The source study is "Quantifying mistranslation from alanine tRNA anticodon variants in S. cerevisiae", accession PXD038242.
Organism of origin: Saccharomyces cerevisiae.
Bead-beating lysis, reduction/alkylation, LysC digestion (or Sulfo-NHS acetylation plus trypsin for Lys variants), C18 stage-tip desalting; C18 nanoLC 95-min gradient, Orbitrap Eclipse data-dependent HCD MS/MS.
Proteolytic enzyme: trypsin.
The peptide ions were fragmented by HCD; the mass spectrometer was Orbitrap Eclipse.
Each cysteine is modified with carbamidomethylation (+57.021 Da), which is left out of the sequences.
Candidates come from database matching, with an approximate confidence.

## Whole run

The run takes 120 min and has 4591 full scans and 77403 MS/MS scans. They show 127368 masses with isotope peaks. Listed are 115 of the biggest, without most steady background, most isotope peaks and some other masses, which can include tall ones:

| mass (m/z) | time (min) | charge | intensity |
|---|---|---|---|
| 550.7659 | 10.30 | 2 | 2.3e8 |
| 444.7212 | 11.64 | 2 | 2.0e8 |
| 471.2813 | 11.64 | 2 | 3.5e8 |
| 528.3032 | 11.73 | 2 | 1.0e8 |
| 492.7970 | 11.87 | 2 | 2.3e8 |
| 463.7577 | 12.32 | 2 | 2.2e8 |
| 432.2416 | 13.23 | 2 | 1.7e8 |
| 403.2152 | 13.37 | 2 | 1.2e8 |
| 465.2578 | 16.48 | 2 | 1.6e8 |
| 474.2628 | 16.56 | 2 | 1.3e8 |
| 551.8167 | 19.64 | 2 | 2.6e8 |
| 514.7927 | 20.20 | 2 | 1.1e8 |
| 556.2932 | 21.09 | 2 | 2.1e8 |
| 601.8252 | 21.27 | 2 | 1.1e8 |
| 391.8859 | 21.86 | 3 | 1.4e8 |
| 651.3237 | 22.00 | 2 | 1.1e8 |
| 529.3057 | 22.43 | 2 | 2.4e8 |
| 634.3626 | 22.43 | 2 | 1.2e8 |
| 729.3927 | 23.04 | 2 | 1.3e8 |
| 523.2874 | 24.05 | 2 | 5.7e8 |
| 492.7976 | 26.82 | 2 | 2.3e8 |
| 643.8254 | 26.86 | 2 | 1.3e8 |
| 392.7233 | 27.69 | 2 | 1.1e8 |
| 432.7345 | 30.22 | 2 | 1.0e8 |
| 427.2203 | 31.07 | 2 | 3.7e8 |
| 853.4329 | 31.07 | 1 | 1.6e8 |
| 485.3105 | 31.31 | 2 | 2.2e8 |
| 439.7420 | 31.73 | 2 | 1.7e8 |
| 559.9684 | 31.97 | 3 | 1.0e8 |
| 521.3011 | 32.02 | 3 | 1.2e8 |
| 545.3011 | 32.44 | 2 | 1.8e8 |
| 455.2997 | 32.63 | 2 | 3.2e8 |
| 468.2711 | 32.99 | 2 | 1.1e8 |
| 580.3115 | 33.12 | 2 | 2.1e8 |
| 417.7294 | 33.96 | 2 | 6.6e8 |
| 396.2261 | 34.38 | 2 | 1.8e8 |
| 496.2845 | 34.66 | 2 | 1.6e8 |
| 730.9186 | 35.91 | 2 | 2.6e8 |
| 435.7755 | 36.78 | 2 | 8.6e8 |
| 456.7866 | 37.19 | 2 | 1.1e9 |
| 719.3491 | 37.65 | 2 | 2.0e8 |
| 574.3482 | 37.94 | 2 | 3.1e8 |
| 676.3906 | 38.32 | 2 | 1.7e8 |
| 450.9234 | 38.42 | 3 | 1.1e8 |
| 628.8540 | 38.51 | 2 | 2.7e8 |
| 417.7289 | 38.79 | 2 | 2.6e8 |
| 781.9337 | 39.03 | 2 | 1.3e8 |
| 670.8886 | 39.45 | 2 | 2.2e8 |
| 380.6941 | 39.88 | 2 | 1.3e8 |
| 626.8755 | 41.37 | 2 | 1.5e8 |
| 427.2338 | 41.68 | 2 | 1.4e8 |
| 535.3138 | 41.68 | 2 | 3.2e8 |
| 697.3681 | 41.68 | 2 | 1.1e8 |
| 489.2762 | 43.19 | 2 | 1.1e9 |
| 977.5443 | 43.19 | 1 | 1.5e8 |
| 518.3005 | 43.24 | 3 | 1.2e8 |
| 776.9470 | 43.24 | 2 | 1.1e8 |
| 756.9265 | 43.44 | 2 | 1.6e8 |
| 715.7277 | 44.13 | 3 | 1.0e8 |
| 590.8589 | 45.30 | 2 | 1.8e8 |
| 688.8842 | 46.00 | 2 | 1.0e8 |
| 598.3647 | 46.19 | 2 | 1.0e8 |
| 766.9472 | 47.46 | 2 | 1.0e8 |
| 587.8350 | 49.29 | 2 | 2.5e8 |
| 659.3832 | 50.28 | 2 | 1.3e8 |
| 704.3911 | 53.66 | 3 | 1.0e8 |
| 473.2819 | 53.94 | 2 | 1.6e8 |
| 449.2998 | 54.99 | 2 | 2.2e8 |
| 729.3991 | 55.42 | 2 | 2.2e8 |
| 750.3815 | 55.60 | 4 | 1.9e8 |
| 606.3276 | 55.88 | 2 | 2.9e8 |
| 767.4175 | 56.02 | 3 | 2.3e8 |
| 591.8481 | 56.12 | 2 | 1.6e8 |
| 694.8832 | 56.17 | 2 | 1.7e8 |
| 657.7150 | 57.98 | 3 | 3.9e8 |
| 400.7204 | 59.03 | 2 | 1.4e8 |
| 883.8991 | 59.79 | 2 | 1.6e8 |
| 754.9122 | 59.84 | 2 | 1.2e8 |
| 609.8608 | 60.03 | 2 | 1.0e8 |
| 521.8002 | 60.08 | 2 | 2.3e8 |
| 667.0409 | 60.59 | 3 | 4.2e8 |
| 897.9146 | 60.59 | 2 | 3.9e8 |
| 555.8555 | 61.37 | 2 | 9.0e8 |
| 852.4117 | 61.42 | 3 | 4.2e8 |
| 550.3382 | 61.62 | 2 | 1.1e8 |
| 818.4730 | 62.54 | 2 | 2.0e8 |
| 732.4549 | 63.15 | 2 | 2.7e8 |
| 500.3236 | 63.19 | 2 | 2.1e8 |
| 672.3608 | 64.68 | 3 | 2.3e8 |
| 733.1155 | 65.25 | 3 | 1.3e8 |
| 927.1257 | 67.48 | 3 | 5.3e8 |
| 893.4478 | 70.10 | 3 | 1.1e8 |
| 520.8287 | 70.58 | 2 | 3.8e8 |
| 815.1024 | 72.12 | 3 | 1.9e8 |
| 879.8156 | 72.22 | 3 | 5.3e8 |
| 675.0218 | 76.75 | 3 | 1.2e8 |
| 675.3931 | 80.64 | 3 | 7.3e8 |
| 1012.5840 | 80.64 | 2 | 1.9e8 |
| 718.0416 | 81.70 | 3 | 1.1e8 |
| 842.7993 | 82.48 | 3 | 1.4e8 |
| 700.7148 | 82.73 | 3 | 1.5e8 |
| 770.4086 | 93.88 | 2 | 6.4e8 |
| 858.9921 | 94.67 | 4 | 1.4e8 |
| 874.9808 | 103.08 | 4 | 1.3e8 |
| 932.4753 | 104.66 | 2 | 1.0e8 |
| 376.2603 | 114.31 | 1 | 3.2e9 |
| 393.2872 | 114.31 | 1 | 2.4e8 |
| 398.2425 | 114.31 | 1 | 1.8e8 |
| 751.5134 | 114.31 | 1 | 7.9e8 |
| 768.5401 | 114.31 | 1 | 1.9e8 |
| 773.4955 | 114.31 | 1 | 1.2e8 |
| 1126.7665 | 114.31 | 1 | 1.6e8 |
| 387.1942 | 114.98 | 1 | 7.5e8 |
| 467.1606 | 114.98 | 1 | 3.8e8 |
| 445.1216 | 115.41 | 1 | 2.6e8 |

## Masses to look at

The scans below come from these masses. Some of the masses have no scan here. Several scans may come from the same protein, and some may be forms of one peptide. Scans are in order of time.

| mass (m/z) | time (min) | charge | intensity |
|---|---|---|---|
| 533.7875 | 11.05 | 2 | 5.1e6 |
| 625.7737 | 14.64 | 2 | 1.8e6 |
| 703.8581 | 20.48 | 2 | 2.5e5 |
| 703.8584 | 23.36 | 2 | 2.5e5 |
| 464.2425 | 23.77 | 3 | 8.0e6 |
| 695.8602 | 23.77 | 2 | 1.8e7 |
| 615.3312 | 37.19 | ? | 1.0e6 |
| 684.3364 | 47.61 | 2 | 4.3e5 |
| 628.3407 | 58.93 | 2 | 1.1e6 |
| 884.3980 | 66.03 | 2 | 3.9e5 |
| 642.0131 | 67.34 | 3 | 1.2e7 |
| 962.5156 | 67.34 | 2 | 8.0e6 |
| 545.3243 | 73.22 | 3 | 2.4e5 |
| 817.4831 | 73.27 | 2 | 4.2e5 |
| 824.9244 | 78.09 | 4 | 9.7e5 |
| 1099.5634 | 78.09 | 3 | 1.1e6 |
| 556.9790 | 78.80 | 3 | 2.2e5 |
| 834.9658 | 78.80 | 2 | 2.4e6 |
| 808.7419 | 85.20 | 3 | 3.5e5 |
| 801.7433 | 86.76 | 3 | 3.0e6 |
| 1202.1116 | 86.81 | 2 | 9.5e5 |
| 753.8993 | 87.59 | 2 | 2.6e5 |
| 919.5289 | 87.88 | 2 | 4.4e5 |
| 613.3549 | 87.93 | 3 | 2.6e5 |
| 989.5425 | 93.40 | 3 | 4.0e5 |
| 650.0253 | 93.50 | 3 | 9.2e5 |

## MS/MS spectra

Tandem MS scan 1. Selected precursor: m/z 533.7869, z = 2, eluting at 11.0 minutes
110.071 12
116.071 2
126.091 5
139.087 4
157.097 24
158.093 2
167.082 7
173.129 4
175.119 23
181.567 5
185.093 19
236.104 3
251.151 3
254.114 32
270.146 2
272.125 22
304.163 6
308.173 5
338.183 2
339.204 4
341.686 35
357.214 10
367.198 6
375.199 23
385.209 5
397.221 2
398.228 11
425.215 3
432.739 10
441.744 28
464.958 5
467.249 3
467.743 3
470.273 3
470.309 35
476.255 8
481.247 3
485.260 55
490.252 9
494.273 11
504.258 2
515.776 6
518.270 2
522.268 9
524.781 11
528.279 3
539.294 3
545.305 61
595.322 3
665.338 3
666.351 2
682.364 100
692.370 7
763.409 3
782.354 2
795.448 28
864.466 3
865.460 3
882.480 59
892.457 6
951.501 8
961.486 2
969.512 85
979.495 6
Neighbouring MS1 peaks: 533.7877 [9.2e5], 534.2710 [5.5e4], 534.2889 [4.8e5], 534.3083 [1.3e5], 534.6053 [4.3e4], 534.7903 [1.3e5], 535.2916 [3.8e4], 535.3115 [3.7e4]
Proposed sequence: PSSLHK(ac)AER
Confidence: very high
Could also be: none close
Annotation: imm H at 110.071, imm K(ac)-NH3 at 126.091, a2 at 157.097, y1-NH3 at 158.093, b2-H2O at 167.082, y1 at 175.119, b2 at 185.093, internal LH at 251.151, b3-H2O at 254.114, b3 at 272.125, y2 at 304.163, internal HK(ac) at 308.173, internal SLH at 338.183, y5^2 at 341.686, a4 at 357.214, b4-H2O at 367.198, y3 at 375.199, b4 at 385.209, y6^2 at 398.228, internal SSLH at 425.215, y7-H2O^2 at 432.739, y7^2 at 441.744, y8-H2O^2 at 476.255, y8^2 at 485.260, a5 at 494.273, b5-H2O at 504.258, b5 at 522.268, parent-H2O^2 at 524.781, y4-NH3 at 528.279, y4 at 545.305, y5-NH3 at 665.338, y5 at 682.364, b6 at 692.370, b7 at 763.409, y6 at 795.448, y7-H2O at 864.466, y7-NH3 at 865.460, y7 at 882.480, b8 at 892.457, y8-H2O at 951.501, y8 at 969.512

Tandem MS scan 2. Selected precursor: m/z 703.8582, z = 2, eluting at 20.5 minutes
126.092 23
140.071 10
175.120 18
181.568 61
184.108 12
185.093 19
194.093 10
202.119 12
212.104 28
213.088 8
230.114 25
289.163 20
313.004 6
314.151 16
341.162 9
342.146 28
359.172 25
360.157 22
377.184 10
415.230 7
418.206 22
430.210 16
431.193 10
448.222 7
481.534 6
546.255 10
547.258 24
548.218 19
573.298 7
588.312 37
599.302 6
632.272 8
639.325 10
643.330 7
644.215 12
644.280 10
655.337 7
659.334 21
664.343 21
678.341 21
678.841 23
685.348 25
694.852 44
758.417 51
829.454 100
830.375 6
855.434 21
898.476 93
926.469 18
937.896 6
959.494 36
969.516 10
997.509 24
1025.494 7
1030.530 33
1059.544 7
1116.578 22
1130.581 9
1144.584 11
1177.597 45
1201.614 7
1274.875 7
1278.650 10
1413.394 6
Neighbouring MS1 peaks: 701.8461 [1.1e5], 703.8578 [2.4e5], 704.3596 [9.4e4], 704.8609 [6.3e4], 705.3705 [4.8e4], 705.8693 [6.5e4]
Proposed sequence: QTFANAKK(succ)ENR
Confidence: low
Could also be: QTFANAK(succ)KENR (low)
The fragments leave the site open.
Annotation under the best match: y1 at 175.120, a2 at 202.119, b2-H2O at 212.104, b2-NH3 at 213.088, b2 at 230.114, y2 at 289.163, b3-H2O at 359.172, b3-NH3 at 360.157, b3 at 377.184, y3 at 418.206, b4-H2O at 430.210, b4-NH3 at 431.193, b4 at 448.222, parent-H2O^2 at 694.852, y7 at 959.494, y8 at 1030.530, y9 at 1177.597, y10 at 1278.650

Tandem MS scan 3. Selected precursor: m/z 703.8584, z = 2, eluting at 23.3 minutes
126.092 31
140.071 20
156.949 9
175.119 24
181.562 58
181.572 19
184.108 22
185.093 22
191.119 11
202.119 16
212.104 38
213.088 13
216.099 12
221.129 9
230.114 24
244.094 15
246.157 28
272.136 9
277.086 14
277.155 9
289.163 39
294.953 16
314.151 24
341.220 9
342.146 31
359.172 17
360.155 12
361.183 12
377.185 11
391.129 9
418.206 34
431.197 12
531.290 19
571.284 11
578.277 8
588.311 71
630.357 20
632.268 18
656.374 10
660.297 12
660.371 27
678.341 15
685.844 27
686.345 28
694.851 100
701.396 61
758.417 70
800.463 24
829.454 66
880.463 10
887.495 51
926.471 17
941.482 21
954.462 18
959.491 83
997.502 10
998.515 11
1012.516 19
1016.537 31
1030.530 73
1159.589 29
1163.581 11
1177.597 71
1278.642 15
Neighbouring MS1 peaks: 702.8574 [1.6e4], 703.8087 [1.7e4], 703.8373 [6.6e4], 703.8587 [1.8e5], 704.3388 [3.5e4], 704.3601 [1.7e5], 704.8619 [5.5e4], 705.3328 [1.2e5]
Proposed sequence: QTFANAKK(succ)ENR
Confidence: low
Could also be: QTFANAK(succ)KENR (low)
The fragments leave the site open.
Annotation under the best match: y1 at 175.119, a2 at 202.119, b2-H2O at 212.104, b2-NH3 at 213.088, b2 at 230.114, y2-NH3 at 272.136, y2 at 289.163, b3-H2O at 359.172, b3-NH3 at 360.155, b3 at 377.185, y3 at 418.206, b4-NH3 at 431.197, parent-H2O^2 at 694.851, y7-H2O at 941.482, y7 at 959.491, y8-H2O at 1012.516, y8 at 1030.530, y9-H2O at 1159.589, y9 at 1177.597, y10 at 1278.642

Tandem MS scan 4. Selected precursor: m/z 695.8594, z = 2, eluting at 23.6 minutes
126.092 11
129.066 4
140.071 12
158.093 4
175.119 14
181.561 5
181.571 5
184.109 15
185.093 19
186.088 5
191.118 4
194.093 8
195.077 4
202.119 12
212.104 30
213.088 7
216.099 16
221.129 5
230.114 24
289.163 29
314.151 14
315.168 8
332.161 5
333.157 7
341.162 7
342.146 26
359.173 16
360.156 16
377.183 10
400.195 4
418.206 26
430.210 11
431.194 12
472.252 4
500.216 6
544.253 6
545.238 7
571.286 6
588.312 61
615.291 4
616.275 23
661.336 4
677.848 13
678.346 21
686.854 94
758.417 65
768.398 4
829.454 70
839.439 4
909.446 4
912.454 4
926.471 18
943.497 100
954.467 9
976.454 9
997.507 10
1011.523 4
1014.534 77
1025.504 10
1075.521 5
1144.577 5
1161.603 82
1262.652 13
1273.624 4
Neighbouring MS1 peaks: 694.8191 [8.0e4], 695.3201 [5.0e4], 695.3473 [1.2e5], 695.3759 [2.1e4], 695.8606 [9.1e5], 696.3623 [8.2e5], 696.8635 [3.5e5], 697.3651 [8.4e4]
Proposed sequence: QTFANAK(ac)K(ac)ENR
Confidence: high
Could also be: none close
Annotation: imm K(ac)-NH3 at 126.092, y1-NH3 at 158.093, y1 at 175.119, internal AN at 186.088, a2 at 202.119, b2-H2O at 212.104, b2-NH3 at 213.088, b2 at 230.114, y2 at 289.163, internal FAN at 333.157, b3-H2O at 359.173, b3-NH3 at 360.156, b3 at 377.183, y3-H2O at 400.195, y3 at 418.206, b4-H2O at 430.210, b4-NH3 at 431.194, y7^2 at 472.252, b5-H2O at 544.253, b5-NH3 at 545.238, y4-NH3 at 571.286, y4 at 588.312, b6-H2O at 615.291, b6-NH3 at 616.275, parent-H2O^2 at 686.854, y5 at 758.417, y6 at 829.454, y7-NH3 at 926.471, y7 at 943.497, y8-NH3 at 997.507, y8 at 1014.534, y9-NH3 at 1144.577, y9 at 1161.603, y10 at 1262.652

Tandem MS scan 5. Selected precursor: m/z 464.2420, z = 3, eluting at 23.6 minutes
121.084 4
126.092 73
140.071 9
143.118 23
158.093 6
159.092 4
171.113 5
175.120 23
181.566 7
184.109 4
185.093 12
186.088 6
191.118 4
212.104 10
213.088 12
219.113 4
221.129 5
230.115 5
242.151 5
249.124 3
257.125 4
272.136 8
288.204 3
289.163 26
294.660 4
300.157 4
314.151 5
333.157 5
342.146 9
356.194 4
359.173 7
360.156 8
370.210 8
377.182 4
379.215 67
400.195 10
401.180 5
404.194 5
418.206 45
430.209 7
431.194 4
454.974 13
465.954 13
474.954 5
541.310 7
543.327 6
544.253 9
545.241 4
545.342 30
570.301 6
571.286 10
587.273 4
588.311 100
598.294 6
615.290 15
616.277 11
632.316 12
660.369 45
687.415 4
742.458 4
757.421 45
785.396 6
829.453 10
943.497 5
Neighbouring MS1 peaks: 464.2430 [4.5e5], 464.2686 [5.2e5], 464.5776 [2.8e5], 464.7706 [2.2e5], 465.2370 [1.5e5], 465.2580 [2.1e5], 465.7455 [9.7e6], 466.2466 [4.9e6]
The same neutral mass as scan 4, in a different charge state and at about the same time. The peaks in common include scan 4's b2, b3, y1, y2, y3, y4, y6 and y7.
Proposed sequence: QTFANAK(ac)K(ac)ENR
Confidence: high
Could also be: none close
Annotation: imm K(ac)-NH3 at 126.092, imm K(ac) at 143.118, y1-NH3 at 158.093, y1 at 175.120, internal AN at 186.088, internal FA-CO at 191.118, b2-H2O at 212.104, b2-NH3 at 213.088, internal FA at 219.113, internal TF-CO at 221.129, b2 at 230.115, internal AK(ac) at 242.151, internal TF at 249.124, internal ANA at 257.125, y2-NH3 at 272.136, y2 at 289.163, y4^2 at 294.660, internal K(ac)E at 300.157, internal FAN at 333.157, internal NAK(ac) at 356.194, b3-H2O at 359.173, b3-NH3 at 360.156, b3 at 377.182, y3-H2O at 400.195, y3-NH3 at 401.180, internal FANA at 404.194, y3 at 418.206, b4-H2O at 430.209, b4-NH3 at 431.194, b5-H2O at 544.253, b5-NH3 at 545.241, y4-H2O at 570.301, y4-NH3 at 571.286, y4 at 588.311, b6-H2O at 615.290, b6-NH3 at 616.277, b7-H2O at 785.396, y6 at 829.453, y7 at 943.497

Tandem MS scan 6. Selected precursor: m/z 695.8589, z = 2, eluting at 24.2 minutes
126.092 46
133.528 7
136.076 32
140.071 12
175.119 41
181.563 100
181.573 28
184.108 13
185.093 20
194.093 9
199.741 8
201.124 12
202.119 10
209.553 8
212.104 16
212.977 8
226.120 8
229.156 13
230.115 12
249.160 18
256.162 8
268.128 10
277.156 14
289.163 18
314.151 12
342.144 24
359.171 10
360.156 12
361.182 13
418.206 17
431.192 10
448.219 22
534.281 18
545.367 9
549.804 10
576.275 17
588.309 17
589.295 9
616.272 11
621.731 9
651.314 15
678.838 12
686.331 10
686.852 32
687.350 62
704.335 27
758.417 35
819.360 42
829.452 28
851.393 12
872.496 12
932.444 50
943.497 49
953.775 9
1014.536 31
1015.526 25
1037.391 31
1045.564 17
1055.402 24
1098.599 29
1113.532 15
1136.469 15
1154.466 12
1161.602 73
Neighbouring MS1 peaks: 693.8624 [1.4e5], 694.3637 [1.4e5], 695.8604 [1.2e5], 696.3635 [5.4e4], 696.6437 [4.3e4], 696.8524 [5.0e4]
Same neutral mass as scan 5, in a different charge state. Shared peaks include scan 5's b2, y1, y2, y3, y4, y6 and y7.
Proposed sequence: QTFANAK(ac)K(ac)ENR
Confidence: high
Could also be: none close
Annotation: imm K(ac)-NH3 at 126.092, y1 at 175.119, a2 at 202.119, b2-H2O at 212.104, b2 at 230.115, y2 at 289.163, b3-H2O at 359.171, b3-NH3 at 360.156, y3 at 418.206, b4-NH3 at 431.192, b4 at 448.219, y4 at 588.309, b6-NH3 at 616.272, parent-H2O^2 at 686.852, parent-NH3^2 at 687.350, y5 at 758.417, y6 at 829.452, y7 at 943.497, y8 at 1014.536, y9 at 1161.602

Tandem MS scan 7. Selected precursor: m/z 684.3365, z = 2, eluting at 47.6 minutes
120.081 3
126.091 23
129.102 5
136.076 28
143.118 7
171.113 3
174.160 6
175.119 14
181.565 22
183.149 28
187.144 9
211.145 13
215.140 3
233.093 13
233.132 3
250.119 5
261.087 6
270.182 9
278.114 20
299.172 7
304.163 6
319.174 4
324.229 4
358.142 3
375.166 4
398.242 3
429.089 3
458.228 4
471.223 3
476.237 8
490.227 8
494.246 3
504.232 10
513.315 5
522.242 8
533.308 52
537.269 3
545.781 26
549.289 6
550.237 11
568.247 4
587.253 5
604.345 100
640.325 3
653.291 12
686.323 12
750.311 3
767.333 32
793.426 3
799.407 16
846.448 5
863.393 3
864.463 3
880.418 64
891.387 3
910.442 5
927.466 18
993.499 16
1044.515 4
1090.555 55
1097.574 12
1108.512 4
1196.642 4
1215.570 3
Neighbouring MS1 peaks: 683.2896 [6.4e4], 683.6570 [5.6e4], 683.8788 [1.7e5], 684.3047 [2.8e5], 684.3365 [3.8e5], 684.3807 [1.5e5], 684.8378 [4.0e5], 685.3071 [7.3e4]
Proposed sequence: YNPILNYGEER
Confidence: very high
Could also be: none close
Annotation: imm Y at 136.076, y1 at 175.119, a2 at 250.119, b2-NH3 at 261.087, b2 at 278.114, y2 at 304.163, internal PIL at 324.229, b3-NH3 at 358.142, b3 at 375.166, b4-NH3 at 471.223, y4 at 490.227, y9-NH3^2 at 537.269, y9^2 at 545.781, y5 at 653.291, y6-NH3 at 750.311, y6 at 767.333, y7-NH3 at 863.393, y7 at 880.418, y8 at 993.499, y9 at 1090.555

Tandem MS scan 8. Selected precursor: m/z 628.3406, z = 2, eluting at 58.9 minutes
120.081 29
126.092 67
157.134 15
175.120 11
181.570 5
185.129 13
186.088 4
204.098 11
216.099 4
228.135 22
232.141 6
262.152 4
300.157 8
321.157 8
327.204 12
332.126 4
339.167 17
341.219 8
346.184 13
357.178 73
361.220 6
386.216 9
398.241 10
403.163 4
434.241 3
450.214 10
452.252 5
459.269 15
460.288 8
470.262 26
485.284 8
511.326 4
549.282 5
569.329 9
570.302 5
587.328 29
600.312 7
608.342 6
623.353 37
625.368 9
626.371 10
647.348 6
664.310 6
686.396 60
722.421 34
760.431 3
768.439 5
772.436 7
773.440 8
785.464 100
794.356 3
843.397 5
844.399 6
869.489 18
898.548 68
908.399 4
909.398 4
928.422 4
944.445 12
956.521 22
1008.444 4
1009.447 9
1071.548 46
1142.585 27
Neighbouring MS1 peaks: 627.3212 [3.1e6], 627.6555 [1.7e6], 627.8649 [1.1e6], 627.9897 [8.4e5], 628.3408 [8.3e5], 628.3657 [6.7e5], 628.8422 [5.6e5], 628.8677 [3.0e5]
Proposed sequence: IADSFVYVVSR
Confidence: very high
Could also be: none close
Annotation: imm F at 120.081, a2 at 157.134, y1 at 175.120, b2 at 185.129, y2 at 262.152, b3 at 300.157, y3 at 361.220, y4 at 460.288, y5 at 623.353, y6 at 722.421, y7 at 869.489, y8 at 956.521, y9 at 1071.548, y10 at 1142.585

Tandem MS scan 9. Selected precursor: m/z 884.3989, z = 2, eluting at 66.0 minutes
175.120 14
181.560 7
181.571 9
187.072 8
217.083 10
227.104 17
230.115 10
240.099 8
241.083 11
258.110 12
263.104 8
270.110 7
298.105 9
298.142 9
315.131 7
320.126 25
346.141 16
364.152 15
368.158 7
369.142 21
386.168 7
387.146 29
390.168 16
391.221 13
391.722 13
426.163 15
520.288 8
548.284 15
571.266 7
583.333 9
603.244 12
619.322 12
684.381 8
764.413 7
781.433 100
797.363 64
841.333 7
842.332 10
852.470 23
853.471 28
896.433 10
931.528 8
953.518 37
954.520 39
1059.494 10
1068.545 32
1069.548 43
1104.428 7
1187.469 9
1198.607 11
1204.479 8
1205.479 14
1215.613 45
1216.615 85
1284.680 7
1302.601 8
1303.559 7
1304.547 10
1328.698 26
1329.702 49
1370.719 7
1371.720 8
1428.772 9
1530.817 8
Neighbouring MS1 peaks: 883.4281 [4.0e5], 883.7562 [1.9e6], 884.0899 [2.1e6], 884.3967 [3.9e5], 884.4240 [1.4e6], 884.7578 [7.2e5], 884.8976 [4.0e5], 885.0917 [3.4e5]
Proposed sequence: FGDFGGQYVPEALHAC
Confidence: high
Could also be: none close
Annotation: b3 at 320.126, y3 at 387.146, y5 at 571.266, y7 at 797.363, y8 at 896.433, y9 at 1059.494

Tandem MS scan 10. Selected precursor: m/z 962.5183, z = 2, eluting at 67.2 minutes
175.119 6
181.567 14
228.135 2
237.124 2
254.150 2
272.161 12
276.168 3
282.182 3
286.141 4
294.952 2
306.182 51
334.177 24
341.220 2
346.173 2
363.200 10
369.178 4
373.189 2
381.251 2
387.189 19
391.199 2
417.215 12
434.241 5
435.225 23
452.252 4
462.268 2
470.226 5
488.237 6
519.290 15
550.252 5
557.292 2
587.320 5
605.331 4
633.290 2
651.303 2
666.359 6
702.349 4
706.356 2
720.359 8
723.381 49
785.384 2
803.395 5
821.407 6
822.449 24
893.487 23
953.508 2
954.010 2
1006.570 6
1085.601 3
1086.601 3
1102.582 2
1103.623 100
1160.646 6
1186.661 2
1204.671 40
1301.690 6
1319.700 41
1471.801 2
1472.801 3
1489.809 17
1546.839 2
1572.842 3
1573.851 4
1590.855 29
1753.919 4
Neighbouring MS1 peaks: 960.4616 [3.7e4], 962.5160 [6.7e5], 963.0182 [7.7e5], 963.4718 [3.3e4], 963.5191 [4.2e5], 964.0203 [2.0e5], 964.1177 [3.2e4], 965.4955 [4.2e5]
Proposed sequence: K(ac)YTK(ac)DTPLAVGFGVSTR
Confidence: high
Could also be: none close
Annotation: y1 at 175.119, internal AVG at 228.135, internal TK(ac)-H2O at 254.150, internal TK(ac) at 272.161, y2 at 276.168, internal PLA at 282.182, internal K(ac)D at 286.141, a2 at 306.182, b2 at 334.177, internal LAVG at 341.220, y3-NH3 at 346.173, y3 at 363.200, internal TK(ac)D-H2O at 369.178, internal PLAV at 381.251, internal TK(ac)D at 387.189, internal FGVS at 391.199, b3-H2O at 417.215, b3 at 435.225, y4 at 462.268, internal TK(ac)DT at 488.237, y5 at 519.290, internal YTK(ac)D at 550.252, b4-H2O at 587.320, b4 at 605.331, y6 at 666.359, b5-H2O at 702.349, y7-NH3 at 706.356, b5 at 720.359, y7 at 723.381, b6-H2O at 803.395, b6 at 821.407, y8 at 822.449, y9 at 893.487, parent-H2O^2 at 953.508, parent-NH3^2 at 954.010, y10 at 1006.570, y11-NH3 at 1086.601, b9 at 1102.582, y11 at 1103.623, y12-H2O at 1186.661, y12 at 1204.671, y13-H2O at 1301.690, y13 at 1319.700, y14-H2O at 1471.801, y14-H2O+i at 1472.801, y14 at 1489.809, y15-H2O at 1572.842, y15-H2O+i at 1573.851, y15 at 1590.855, y16 at 1753.919

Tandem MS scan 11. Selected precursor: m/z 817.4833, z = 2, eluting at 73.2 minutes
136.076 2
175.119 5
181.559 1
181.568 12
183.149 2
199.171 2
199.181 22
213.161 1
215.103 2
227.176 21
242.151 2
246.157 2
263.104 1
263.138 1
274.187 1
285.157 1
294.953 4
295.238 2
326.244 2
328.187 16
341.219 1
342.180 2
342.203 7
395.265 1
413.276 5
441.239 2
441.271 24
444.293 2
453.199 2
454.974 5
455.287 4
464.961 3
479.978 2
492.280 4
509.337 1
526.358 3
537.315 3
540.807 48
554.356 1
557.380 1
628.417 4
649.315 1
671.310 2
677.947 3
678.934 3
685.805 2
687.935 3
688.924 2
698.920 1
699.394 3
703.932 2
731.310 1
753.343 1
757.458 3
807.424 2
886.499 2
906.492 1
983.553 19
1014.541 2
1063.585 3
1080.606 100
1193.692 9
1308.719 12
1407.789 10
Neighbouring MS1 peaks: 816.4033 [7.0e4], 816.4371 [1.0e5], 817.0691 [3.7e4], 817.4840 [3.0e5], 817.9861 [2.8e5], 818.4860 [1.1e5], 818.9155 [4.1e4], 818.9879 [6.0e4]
Proposed sequence: IIVDLPPEEALK(ac)VR
Confidence: very high
Could also be: none close
Annotation: y1 at 175.119, a2 at 199.181, internal IV at 213.161, internal VD at 215.103, b2 at 227.176, y2 at 274.187, b3 at 326.244, internal IVD at 328.187, a4 at 413.276, b4 at 441.271, y3 at 444.293, internal PPEE at 453.199, y8^2 at 492.280, a5 at 526.358, y9^2 at 540.807, b5 at 554.356, y4 at 557.380, y5 at 628.417, y6 at 757.458, y7 at 886.499, y8 at 983.553, y9-NH3 at 1063.585, y9 at 1080.606, y10 at 1193.692, y11 at 1308.719, y12 at 1407.789

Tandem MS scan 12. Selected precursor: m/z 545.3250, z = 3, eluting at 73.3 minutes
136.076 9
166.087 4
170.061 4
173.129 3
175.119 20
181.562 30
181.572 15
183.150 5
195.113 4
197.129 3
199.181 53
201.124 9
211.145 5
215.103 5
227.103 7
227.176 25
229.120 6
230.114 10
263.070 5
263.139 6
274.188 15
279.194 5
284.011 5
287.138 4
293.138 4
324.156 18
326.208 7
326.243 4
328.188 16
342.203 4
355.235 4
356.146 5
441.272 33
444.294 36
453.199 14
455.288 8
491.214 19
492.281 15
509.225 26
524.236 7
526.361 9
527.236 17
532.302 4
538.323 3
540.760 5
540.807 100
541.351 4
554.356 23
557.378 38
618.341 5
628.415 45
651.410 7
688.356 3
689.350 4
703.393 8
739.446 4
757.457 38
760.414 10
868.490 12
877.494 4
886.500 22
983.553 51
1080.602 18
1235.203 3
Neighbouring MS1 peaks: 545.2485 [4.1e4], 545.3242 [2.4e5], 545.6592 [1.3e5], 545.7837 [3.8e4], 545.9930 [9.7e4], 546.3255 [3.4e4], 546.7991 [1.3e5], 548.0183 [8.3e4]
Same neutral mass as scan 11, in a different charge state and at about the same time. Shared peaks include that scan's y4, y5, y6, y7, y8, y8^2, y9 and y9^2.
Proposed sequence: IIVDLPPEEALK(ac)VR
Confidence: very high
Could also be: none close
Annotation: y1 at 175.119, internal LP-CO at 183.150, internal PP at 195.113, a2 at 199.181, internal DL-CO at 201.124, internal LP at 211.145, internal VD at 215.103, internal PE at 227.103, b2 at 227.176, internal DL at 229.120, y2 at 274.188, y4^2 at 279.194, internal PPE at 324.156, b3 at 326.243, internal IVD at 328.188, internal ALK(ac) at 355.235, internal PEE at 356.146, b4 at 441.272, y3 at 444.294, internal PPEE at 453.199, y8^2 at 492.281, internal PPEEA at 524.236, a5 at 526.361, y9^2 at 540.807, b5 at 554.356, y4 at 557.378, y5 at 628.415, b6 at 651.410, y6-H2O at 739.446, y6 at 757.457, y7-H2O at 868.490, y7 at 886.500, y8 at 983.553, y9 at 1080.602

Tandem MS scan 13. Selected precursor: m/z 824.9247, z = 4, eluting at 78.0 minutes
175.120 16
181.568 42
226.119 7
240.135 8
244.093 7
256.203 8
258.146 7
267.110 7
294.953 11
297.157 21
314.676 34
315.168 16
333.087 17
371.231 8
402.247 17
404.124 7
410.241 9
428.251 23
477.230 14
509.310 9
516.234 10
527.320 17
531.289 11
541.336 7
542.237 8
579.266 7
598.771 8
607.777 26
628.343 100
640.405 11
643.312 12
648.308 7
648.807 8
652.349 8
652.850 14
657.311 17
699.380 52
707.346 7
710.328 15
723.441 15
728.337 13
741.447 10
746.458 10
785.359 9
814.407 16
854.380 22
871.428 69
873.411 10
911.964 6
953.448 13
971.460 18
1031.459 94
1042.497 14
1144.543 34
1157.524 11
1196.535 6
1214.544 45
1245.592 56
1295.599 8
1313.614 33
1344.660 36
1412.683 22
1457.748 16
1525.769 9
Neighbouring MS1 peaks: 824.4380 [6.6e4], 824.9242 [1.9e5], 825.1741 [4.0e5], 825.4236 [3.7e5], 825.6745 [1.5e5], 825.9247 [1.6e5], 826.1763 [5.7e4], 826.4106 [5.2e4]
Proposed sequence: EHFQSVGSVADGVVIGSK(ac)IVTLCGDAPEGK(ac)R
Confidence: high
Could also be: none close
Annotation: y1 at 175.120, internal SK(ac)-H2O at 240.135, internal ADG at 244.093, internal SK(ac) at 258.146, b2 at 267.110, internal QSV-H2O at 297.157, y5^2 at 314.676, internal QSV at 315.168, internal CGD at 333.087, internal SK(ac)I at 371.231, y3 at 402.247, internal CGDA at 404.124, internal IGSK(ac) at 428.251, b9-H2O^2 at 477.230, y9^2 at 516.234, y4 at 531.289, b4 at 542.237, b11^2 at 579.266, b12-H2O^2 at 598.771, b12^2 at 607.777, y5 at 628.343, b13-H2O^2 at 648.308, b13-H2O^2+i at 648.807, b13^2 at 657.311, y6 at 699.380, b6-H2O at 710.328, b6 at 728.337, b7 at 785.359, y7 at 814.407, b8-H2O at 854.380, y8 at 871.428, b9-H2O at 953.448, b9 at 971.460, y9 at 1031.459, b10 at 1042.497, y10 at 1144.543, b11 at 1157.524, b12-H2O at 1196.535, b12 at 1214.544, y11 at 1245.592, b13-H2O at 1295.599, b13 at 1313.614, y12 at 1344.660, b14 at 1412.683, y13 at 1457.748, b15 at 1525.769

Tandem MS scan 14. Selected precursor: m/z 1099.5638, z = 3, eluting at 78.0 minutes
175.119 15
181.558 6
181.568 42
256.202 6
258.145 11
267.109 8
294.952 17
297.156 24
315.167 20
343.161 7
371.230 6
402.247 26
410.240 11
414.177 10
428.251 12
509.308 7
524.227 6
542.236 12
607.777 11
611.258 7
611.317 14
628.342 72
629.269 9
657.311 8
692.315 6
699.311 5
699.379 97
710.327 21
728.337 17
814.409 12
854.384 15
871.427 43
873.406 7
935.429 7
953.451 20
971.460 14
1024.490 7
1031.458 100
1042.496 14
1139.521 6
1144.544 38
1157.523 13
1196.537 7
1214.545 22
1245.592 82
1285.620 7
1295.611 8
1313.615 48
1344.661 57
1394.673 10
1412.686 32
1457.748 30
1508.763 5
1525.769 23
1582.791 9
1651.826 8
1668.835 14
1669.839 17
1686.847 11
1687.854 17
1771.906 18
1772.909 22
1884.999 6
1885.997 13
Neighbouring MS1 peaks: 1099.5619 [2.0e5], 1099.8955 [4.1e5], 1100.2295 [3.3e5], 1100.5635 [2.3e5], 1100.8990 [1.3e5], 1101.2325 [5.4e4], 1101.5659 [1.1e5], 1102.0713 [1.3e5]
Same neutral mass as scan 13, in a different charge state and at about the same time. The peaks in common include scan 13's y6, y7, y8, y9, y10, y11, y12 and y13.
Proposed sequence: EHFQSVGSVADGVVIGSK(ac)IVTLCGDAPEGK(ac)R
Confidence: high
Could also be: none close
Annotation: y1 at 175.119, internal SK(ac) at 258.145, b2 at 267.109, internal QSV-H2O at 297.156, internal QSV at 315.167, internal VADG at 343.161, internal SK(ac)I at 371.230, y3 at 402.247, b3 at 414.177, internal IGSK(ac) at 428.251, b4-H2O at 524.227, b4 at 542.236, b12^2 at 607.777, b5-H2O at 611.258, y5-NH3 at 611.317, y5 at 628.342, b5 at 629.269, b13^2 at 657.311, y6 at 699.379, b6-H2O at 710.327, b6 at 728.337, y7 at 814.409, b8-H2O at 854.384, y8 at 871.427, b9-H2O at 953.451, b9 at 971.460, b10-H2O at 1024.490, y9 at 1031.458, b10 at 1042.496, b11-H2O at 1139.521, y10 at 1144.544, b11 at 1157.523, b12-H2O at 1196.537, b12 at 1214.545, y11 at 1245.592, a13 at 1285.620, b13-H2O at 1295.611, b13 at 1313.615, y12 at 1344.661, b14-H2O at 1394.673, b14 at 1412.686, y13 at 1457.748, b15 at 1525.769, b16 at 1582.791, y16 at 1771.906, y16+i at 1772.909, y17 at 1884.999, y17+i at 1885.997

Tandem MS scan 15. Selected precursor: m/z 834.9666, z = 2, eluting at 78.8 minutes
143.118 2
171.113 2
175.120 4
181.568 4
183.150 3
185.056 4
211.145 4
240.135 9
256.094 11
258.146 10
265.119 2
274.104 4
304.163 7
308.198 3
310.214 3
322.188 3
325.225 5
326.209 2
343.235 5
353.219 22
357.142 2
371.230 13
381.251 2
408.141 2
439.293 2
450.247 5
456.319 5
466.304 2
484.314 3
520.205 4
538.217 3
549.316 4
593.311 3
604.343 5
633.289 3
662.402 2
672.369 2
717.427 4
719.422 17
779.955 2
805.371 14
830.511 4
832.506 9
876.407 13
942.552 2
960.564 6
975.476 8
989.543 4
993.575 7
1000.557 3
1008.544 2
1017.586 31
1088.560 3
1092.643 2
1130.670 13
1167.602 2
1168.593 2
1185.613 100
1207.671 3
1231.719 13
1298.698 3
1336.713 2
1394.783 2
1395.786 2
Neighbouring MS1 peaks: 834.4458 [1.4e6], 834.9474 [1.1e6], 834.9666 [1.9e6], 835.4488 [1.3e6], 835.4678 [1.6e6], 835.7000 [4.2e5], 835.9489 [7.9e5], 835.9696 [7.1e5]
Proposed sequence: GLSLIPLVAPSTTDER
Confidence: very high
Could also be: none close
Annotation: a2 at 143.118, b2 at 171.113, y1 at 175.120, internal IP-CO at 183.150, internal IP at 211.145, b3-H2O at 240.135, b3 at 258.146, y2 at 304.163, internal PLV at 310.214, a4 at 343.235, b4-H2O at 353.219, b4 at 371.230, internal PLVA at 381.251, a5 at 456.319, b5-H2O at 466.304, b5 at 484.314, y11^2 at 593.311, y7 at 805.371, y8 at 876.407, y9 at 975.476, y10 at 1088.560, y11-H2O at 1167.602, y11-NH3 at 1168.593, y11 at 1185.613, y12 at 1298.698

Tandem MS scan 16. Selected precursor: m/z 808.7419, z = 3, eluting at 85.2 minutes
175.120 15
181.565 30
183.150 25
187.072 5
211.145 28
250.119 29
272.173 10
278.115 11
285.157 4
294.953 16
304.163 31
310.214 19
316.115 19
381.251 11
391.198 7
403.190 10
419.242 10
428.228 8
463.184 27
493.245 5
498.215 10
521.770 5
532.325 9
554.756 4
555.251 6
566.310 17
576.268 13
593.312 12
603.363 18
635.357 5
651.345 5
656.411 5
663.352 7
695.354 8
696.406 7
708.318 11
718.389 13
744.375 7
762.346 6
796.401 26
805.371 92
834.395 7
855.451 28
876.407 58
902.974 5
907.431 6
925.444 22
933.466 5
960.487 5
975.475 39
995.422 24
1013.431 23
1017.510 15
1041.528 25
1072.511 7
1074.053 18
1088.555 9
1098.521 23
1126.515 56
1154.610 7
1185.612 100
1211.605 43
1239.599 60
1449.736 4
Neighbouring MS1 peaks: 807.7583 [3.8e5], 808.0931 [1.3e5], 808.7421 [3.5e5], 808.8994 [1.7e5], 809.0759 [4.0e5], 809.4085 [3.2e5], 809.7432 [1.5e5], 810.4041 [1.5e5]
Against scan 15, the neutral mass is about 755.29 Da heavier. The peaks in common include that scan's y1, y2, y7, y8, y9, y10, y11 and y11^2. Shifted by that mass: scan 15's b3 to 1013.431 (b9 here), b4 to 1126.515 (b10 here), b5 to 1239.599 (b11 here).
Proposed sequence: NYINDNGLSLIPLVAPSTTDER and a sodium ion in place of a proton (+21.982 Da), position not fixed by the fragments
Confidence: high
Could also be: none close
Annotation: y1 at 175.120, internal IP-CO at 183.150, internal IP at 211.145, a2 at 250.119, b2 at 278.115, internal NGL at 285.157, y2 at 304.163, internal PLV at 310.214, internal PLVA at 381.251, b3 at 391.198, y7^2 at 403.190, y11^2 at 593.312, y6 at 708.318, y7 at 805.371, y8 at 876.407, y18^2 at 960.487, y9 at 975.475, b9-H2O at 995.422, b9 at 1013.431, y19^2 at 1017.510, y20^2 at 1074.053, y10 at 1088.555, a10 at 1098.521, b10 at 1126.515, y11 at 1185.612, a11 at 1211.605, b11 at 1239.599, b13 at 1449.736

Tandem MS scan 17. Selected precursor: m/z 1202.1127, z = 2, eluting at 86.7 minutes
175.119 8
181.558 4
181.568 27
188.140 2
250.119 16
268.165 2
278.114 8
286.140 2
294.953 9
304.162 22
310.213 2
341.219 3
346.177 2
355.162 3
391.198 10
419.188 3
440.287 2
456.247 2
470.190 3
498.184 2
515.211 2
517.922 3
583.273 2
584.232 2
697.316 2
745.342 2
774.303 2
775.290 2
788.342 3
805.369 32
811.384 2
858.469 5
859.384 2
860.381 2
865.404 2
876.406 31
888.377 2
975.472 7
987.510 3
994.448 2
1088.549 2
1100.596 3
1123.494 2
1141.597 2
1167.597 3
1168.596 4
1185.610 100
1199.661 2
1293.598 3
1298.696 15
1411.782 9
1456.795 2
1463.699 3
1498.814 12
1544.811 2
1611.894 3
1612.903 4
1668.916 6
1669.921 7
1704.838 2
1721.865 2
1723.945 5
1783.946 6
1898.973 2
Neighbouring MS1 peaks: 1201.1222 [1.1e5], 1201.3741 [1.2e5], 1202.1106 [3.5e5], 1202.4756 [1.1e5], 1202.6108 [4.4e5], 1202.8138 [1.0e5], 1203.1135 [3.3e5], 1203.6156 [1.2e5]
Relative to scan 16, this peptide measures about 20.99 Da lighter. The peaks in common include that scan's b3, y1, y2, y7, y8, y9, y10 and y11.
Proposed sequence: NYINDN(deam)GLSLIPLVAPSTTDER
Confidence: very high
Could also be: none close
Annotation: y1 at 175.119, a2 at 250.119, internal VAP at 268.165, b2 at 278.114, internal N(deam)GL at 286.140, y2 at 304.162, internal PLV at 310.213, b3 at 391.198, y3 at 419.188, b7-H2O at 774.303, b7-NH3 at 775.290, y7-NH3 at 788.342, y7 at 805.369, y8-NH3 at 859.384, y8-NH3+i at 860.381, y8 at 876.406, b8-NH3 at 888.377, y9 at 975.472, y10 at 1088.549, y11-H2O at 1167.597, y11 at 1185.610, y12 at 1298.696, y13 at 1411.782, y14 at 1498.814, y15 at 1611.894, y15+i at 1612.903, y16 at 1668.916, y16+i at 1669.921, y17 at 1783.946, y18 at 1898.973

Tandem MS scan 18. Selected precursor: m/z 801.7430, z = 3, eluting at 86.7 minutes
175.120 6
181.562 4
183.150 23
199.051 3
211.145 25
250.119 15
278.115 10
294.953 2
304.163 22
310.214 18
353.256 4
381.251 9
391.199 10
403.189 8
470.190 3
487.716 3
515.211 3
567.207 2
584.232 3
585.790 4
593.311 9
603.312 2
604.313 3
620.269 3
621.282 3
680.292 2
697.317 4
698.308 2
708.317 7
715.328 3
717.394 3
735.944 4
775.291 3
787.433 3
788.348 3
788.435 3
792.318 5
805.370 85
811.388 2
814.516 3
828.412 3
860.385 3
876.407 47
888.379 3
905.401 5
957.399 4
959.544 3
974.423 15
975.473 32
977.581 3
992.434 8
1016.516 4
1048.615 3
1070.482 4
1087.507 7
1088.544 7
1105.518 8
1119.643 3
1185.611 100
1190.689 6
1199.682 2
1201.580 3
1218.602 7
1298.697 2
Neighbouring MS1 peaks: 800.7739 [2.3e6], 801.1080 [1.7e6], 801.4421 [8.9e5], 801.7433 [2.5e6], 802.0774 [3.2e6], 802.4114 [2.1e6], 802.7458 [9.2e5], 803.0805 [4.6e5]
The same neutral mass as scan 17, in a different charge state and at about the same time. Shared peaks include that scan's b3, y1, y2, y7, y8, y9, y11 and y12.
Proposed sequence: NYINDN(deam)GLSLIPLVAPSTTDER
Confidence: high
Could also be: none close
Annotation: y1 at 175.120, internal IP-CO at 183.150, internal IP at 211.145, a2 at 250.119, b2 at 278.115, y2 at 304.163, internal PLV at 310.214, internal PLVA at 381.251, b3 at 391.199, y7^2 at 403.189, y11^2 at 593.311, b5 at 620.269, y5 at 621.282, y6 at 708.317, b7-NH3 at 775.291, y7-NH3 at 788.348, b7 at 792.318, y7 at 805.370, y8 at 876.407, b8-NH3 at 888.379, b8 at 905.401, b9-H2O at 974.423, y9 at 975.473, b9 at 992.434, b10-H2O at 1087.507, b10 at 1105.518, y11 at 1185.611, b11-NH3 at 1201.580, b11 at 1218.602, y12 at 1298.697

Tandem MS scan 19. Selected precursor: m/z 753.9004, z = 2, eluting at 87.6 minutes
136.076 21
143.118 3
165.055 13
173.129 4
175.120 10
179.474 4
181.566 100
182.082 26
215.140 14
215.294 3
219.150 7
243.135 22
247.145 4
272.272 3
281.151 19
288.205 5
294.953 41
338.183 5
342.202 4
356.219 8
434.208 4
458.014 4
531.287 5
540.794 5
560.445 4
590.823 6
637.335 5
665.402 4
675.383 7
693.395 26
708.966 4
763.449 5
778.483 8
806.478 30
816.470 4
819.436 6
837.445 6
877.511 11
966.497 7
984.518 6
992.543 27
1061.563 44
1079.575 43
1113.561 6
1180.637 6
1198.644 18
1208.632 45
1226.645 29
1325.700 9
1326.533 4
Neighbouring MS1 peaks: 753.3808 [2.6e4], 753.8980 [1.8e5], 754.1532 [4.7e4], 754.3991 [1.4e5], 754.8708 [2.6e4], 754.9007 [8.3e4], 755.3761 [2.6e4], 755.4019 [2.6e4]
Proposed sequence: LELLSHIADSFVY
Confidence: very high
Could also be: none close
Annotation: imm Y at 136.076, y1 at 182.082, a2 at 215.140, internal FV-CO at 219.150, b2 at 243.135, internal FV at 247.145, y2 at 281.151, internal LSH at 338.183, b3 at 356.219, b10-H2O^2 at 531.287, a6 at 665.402, b6-H2O at 675.383, b6 at 693.395, a7 at 778.483, b7 at 806.478, b8 at 877.511, b9 at 992.543, b10-H2O at 1061.563, b10 at 1079.575, a11 at 1198.644, b11-H2O at 1208.632, b11 at 1226.645

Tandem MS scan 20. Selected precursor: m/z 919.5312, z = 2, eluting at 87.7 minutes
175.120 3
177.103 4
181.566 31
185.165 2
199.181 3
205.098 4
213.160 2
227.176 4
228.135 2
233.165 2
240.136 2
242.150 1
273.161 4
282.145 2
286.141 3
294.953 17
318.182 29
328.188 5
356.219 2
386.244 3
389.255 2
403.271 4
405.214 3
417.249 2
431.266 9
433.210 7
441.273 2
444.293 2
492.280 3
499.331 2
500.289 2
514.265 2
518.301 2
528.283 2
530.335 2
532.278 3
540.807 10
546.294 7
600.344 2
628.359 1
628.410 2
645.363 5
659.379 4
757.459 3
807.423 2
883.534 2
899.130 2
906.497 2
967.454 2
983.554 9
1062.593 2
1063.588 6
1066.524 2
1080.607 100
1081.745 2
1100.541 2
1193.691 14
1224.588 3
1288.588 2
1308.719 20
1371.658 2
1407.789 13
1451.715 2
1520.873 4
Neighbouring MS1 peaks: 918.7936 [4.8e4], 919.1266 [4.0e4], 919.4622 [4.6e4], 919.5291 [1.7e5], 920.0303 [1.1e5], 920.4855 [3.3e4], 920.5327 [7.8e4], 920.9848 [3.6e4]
Against scan 12, the neutral mass is about 204.09 Da heavier. Shared peaks include scan 12's y1, y3, y5, y6, y8, y8^2, y9 and y9^2. Moved by the same mass: that scan's b2 to 431.266 (b4 here), b3 to 530.335 (b5 here), b4 to 645.363 (b6 here).
Proposed sequence: GFIIVDLPPEEALK(ac)VR
Confidence: very high
Could also be: none close
Annotation: y1 at 175.120, a2 at 177.103, internal IV-CO at 185.165, internal II-CO at 199.181, b2 at 205.098, internal IV at 213.160, internal II at 227.176, b3 at 318.182, internal IVD at 328.188, a4 at 403.271, b4 at 431.266, internal IIVD at 441.273, y3 at 444.293, y8^2 at 492.280, b5 at 530.335, y9^2 at 540.807, y5 at 628.410, b6 at 645.363, y6 at 757.459, y8 at 983.554, y9-H2O at 1062.593, b10-H2O at 1063.588, y9 at 1080.607, y10 at 1193.691, y11 at 1308.719, y12 at 1407.789, y13 at 1520.873

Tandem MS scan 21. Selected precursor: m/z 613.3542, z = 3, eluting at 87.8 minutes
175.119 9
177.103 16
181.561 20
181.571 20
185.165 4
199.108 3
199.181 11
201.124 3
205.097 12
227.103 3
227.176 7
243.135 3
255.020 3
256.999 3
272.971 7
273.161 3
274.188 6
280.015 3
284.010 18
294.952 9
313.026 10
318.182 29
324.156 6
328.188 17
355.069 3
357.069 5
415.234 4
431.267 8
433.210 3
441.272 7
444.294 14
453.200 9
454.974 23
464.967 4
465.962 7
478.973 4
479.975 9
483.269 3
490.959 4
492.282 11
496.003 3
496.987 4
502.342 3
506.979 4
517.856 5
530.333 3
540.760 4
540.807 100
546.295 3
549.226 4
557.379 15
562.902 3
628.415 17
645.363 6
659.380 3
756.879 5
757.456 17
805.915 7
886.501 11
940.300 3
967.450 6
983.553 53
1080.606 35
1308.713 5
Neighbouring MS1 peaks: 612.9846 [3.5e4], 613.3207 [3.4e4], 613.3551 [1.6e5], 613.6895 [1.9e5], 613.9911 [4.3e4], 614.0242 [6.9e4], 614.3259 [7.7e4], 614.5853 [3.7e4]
The same neutral mass as scan 20, at another charge and at about the same time. Recurring here: that scan's y3, y5, y6, y8, y8^2, y9, y9^2 and y11.
Proposed sequence: GFIIVDLPPEEALK(ac)VR
Confidence: very high
Could also be: none close
Annotation: y1 at 175.119, a2 at 177.103, internal PE-CO at 199.108, internal II-CO at 199.181, b2 at 205.097, internal PE at 227.103, internal II at 227.176, y2 at 274.188, b3 at 318.182, internal PPE at 324.156, internal IVD at 328.188, b4 at 431.267, internal IIVD at 441.272, y3 at 444.294, internal PPEE at 453.200, y8^2 at 492.282, a5 at 502.342, b5 at 530.333, y9^2 at 540.807, y4 at 557.379, y5 at 628.415, b6 at 645.363, y6 at 757.456, y7 at 886.501, y8 at 983.553, y9 at 1080.606, y11 at 1308.713

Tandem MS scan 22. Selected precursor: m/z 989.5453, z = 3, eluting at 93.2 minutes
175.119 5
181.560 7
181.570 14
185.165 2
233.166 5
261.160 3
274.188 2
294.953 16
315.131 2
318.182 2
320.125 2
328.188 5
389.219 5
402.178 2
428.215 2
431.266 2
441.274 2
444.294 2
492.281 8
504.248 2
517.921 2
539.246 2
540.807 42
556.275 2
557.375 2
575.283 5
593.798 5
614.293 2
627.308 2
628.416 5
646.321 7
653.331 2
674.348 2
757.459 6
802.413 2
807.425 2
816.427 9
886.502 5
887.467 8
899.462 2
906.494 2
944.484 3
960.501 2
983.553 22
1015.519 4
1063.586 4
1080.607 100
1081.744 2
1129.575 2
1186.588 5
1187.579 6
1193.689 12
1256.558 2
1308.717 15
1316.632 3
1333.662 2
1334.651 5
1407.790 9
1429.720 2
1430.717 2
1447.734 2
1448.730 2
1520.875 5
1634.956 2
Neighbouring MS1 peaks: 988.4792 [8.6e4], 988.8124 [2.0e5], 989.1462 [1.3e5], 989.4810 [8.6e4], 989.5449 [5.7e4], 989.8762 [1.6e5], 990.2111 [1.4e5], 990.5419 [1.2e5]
Compared with scan 20, the neutral mass is about 1128.57 Da heavier. Recurring here: that scan's y8, y8^2, y9, y9^2, y10, y11, y12 and y13. Moved by the same mass: that scan's b2 to 1333.662 (b13 here).
Proposed sequence: FIQDAAK(ac)AGANGFIIVDLPPEEALK(ac)VR
Confidence: high
Could also be: none close
Annotation: y1 at 175.119, a2 at 233.166, b2 at 261.160, y2 at 274.188, internal QDA at 315.131, internal GFI at 318.182, internal IVD at 328.188, b3 at 389.219, internal IQDA at 428.215, internal GFII at 431.266, internal IIVD at 441.274, y3 at 444.294, y8^2 at 492.281, b4 at 504.248, y9^2 at 540.807, y4 at 557.375, b5 at 575.283, b12^2 at 593.798, y5 at 628.416, b6 at 646.321, y6 at 757.459, b7 at 816.427, y7 at 886.502, b8 at 887.467, b9 at 944.484, y8 at 983.553, b10 at 1015.519, y9-NH3 at 1063.586, y9 at 1080.607, b11 at 1129.575, b12 at 1186.588, y10 at 1193.689, y11 at 1308.717, b13-NH3 at 1316.632, b13 at 1333.662, y12 at 1407.790, b14-NH3 at 1429.720, b14-NH3+i at 1430.717, y13 at 1520.875

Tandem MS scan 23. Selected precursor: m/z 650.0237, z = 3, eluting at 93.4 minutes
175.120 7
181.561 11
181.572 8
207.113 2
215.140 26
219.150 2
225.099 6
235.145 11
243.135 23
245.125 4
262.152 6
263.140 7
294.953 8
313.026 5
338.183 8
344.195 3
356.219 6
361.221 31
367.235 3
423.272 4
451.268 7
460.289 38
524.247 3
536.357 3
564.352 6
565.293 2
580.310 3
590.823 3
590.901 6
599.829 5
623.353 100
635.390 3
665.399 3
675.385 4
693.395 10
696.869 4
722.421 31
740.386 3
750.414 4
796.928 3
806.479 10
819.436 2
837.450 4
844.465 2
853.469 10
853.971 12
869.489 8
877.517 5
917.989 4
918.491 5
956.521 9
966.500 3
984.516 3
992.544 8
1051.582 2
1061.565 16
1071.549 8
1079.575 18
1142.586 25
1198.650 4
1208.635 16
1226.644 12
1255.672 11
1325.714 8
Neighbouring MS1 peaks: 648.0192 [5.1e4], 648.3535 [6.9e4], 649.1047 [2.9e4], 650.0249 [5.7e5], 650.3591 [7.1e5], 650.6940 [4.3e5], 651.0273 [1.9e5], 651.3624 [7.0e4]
Relative to scan 19, this peptide measures about 441.26 Da heavier. The peaks in common include scan 19's b2, b3, b6, b7, b8, b9, b10 and b11. Shifted by that mass: scan 19's y1 to 623.353 (y5 here), y2 to 722.421 (y6 here).
Proposed sequence: LELLSHIADSFVYVVSR
Confidence: very high
Could also be: none close
Annotation: y1 at 175.120, a2 at 215.140, internal SH at 225.099, internal VY-CO at 235.145, b2 at 243.135, y2-NH3 at 245.125, y2 at 262.152, internal VY at 263.140, internal LSH at 338.183, y3-NH3 at 344.195, b3 at 356.219, y3 at 361.221, internal LLSH at 451.268, y4 at 460.289, y5 at 623.353, a6 at 665.399, b6-H2O at 675.385, b6 at 693.395, y12^2 at 696.869, y6 at 722.421, y13^2 at 740.386, y14^2 at 796.928, b7 at 806.479, y15-H2O^2 at 844.465, y15^2 at 853.469, y15^2+i at 853.971, y7 at 869.489, b8 at 877.517, y16^2 at 917.989, y16^2+i at 918.491, y8 at 956.521, b9 at 992.544, a10 at 1051.582, b10-H2O at 1061.565, y9 at 1071.549, b10 at 1079.575, y10 at 1142.586, a11 at 1198.650, b11-H2O at 1208.635, b11 at 1226.644, y11 at 1255.672, b12 at 1325.714

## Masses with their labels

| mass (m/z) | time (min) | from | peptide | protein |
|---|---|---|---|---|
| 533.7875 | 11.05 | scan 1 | PSSLHK(ac)AER | TRP5 |
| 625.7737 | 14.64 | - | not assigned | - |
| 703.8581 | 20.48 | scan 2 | QTFANAKK(succ)ENR (site uncertain) | TRP5 |
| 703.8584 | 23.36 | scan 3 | QTFANAKK(succ)ENR (site uncertain) | TRP5 |
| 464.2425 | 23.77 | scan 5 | QTFANAK(ac)K(ac)ENR | TRP5 |
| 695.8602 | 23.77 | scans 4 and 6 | QTFANAK(ac)K(ac)ENR | TRP5 |
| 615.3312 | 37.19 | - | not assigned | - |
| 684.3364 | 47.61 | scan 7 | YNPILNYGEER | TRP5 |
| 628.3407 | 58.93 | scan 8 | IADSFVYVVSR | TRP5 |
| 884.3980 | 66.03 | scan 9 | FGDFGGQYVPEALHAC | TRP5 |
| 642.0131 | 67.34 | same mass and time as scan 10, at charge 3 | K(ac)YTK(ac)DTPLAVGFGVSTR | TRP5 |
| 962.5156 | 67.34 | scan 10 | K(ac)YTK(ac)DTPLAVGFGVSTR | TRP5 |
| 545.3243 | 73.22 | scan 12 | IIVDLPPEEALK(ac)VR | TRP5 |
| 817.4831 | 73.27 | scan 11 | IIVDLPPEEALK(ac)VR | TRP5 |
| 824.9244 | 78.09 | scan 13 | EHFQSVGSVADGVVIGSK(ac)IVTLCGDAPEGK(ac)R | TRP5 |
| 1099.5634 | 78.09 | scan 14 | EHFQSVGSVADGVVIGSK(ac)IVTLCGDAPEGK(ac)R | TRP5 |
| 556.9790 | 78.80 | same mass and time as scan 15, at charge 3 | GLSLIPLVAPSTTDER | TRP5 |
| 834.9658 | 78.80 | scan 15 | GLSLIPLVAPSTTDER | TRP5 |
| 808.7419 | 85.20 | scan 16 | NYINDNGLSLIPLVAPSTTDER with a sodium ion in place of a proton (+21.982 Da); the site is not settled | TRP5 |
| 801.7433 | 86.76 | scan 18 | NYINDN(deam)GLSLIPLVAPSTTDER | TRP5 |
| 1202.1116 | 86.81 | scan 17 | NYINDN(deam)GLSLIPLVAPSTTDER | TRP5 |
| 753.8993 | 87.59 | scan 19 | LELLSHIADSFVY | TRP5 |
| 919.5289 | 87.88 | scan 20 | GFIIVDLPPEEALK(ac)VR | TRP5 |
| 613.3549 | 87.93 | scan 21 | GFIIVDLPPEEALK(ac)VR | TRP5 |
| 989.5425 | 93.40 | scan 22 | FIQDAAK(ac)AGANGFIIVDLPPEEALK(ac)VR | TRP5 |
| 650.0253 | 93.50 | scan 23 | LELLSHIADSFVYVVSR | TRP5 |

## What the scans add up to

- Scans 1, 2, 3, 4, 5, 6, 7, 8, 9, 10, 11, 12, 13, 14, 15, 16, 17, 18, 19, 20, 21, 22 and 23: 14 peptides of Tryptophan synthase (TRP5, P00931). These scans cover residues 7-17, 104-180, 203-250, 306-321 and 352-360 of its 707 residues.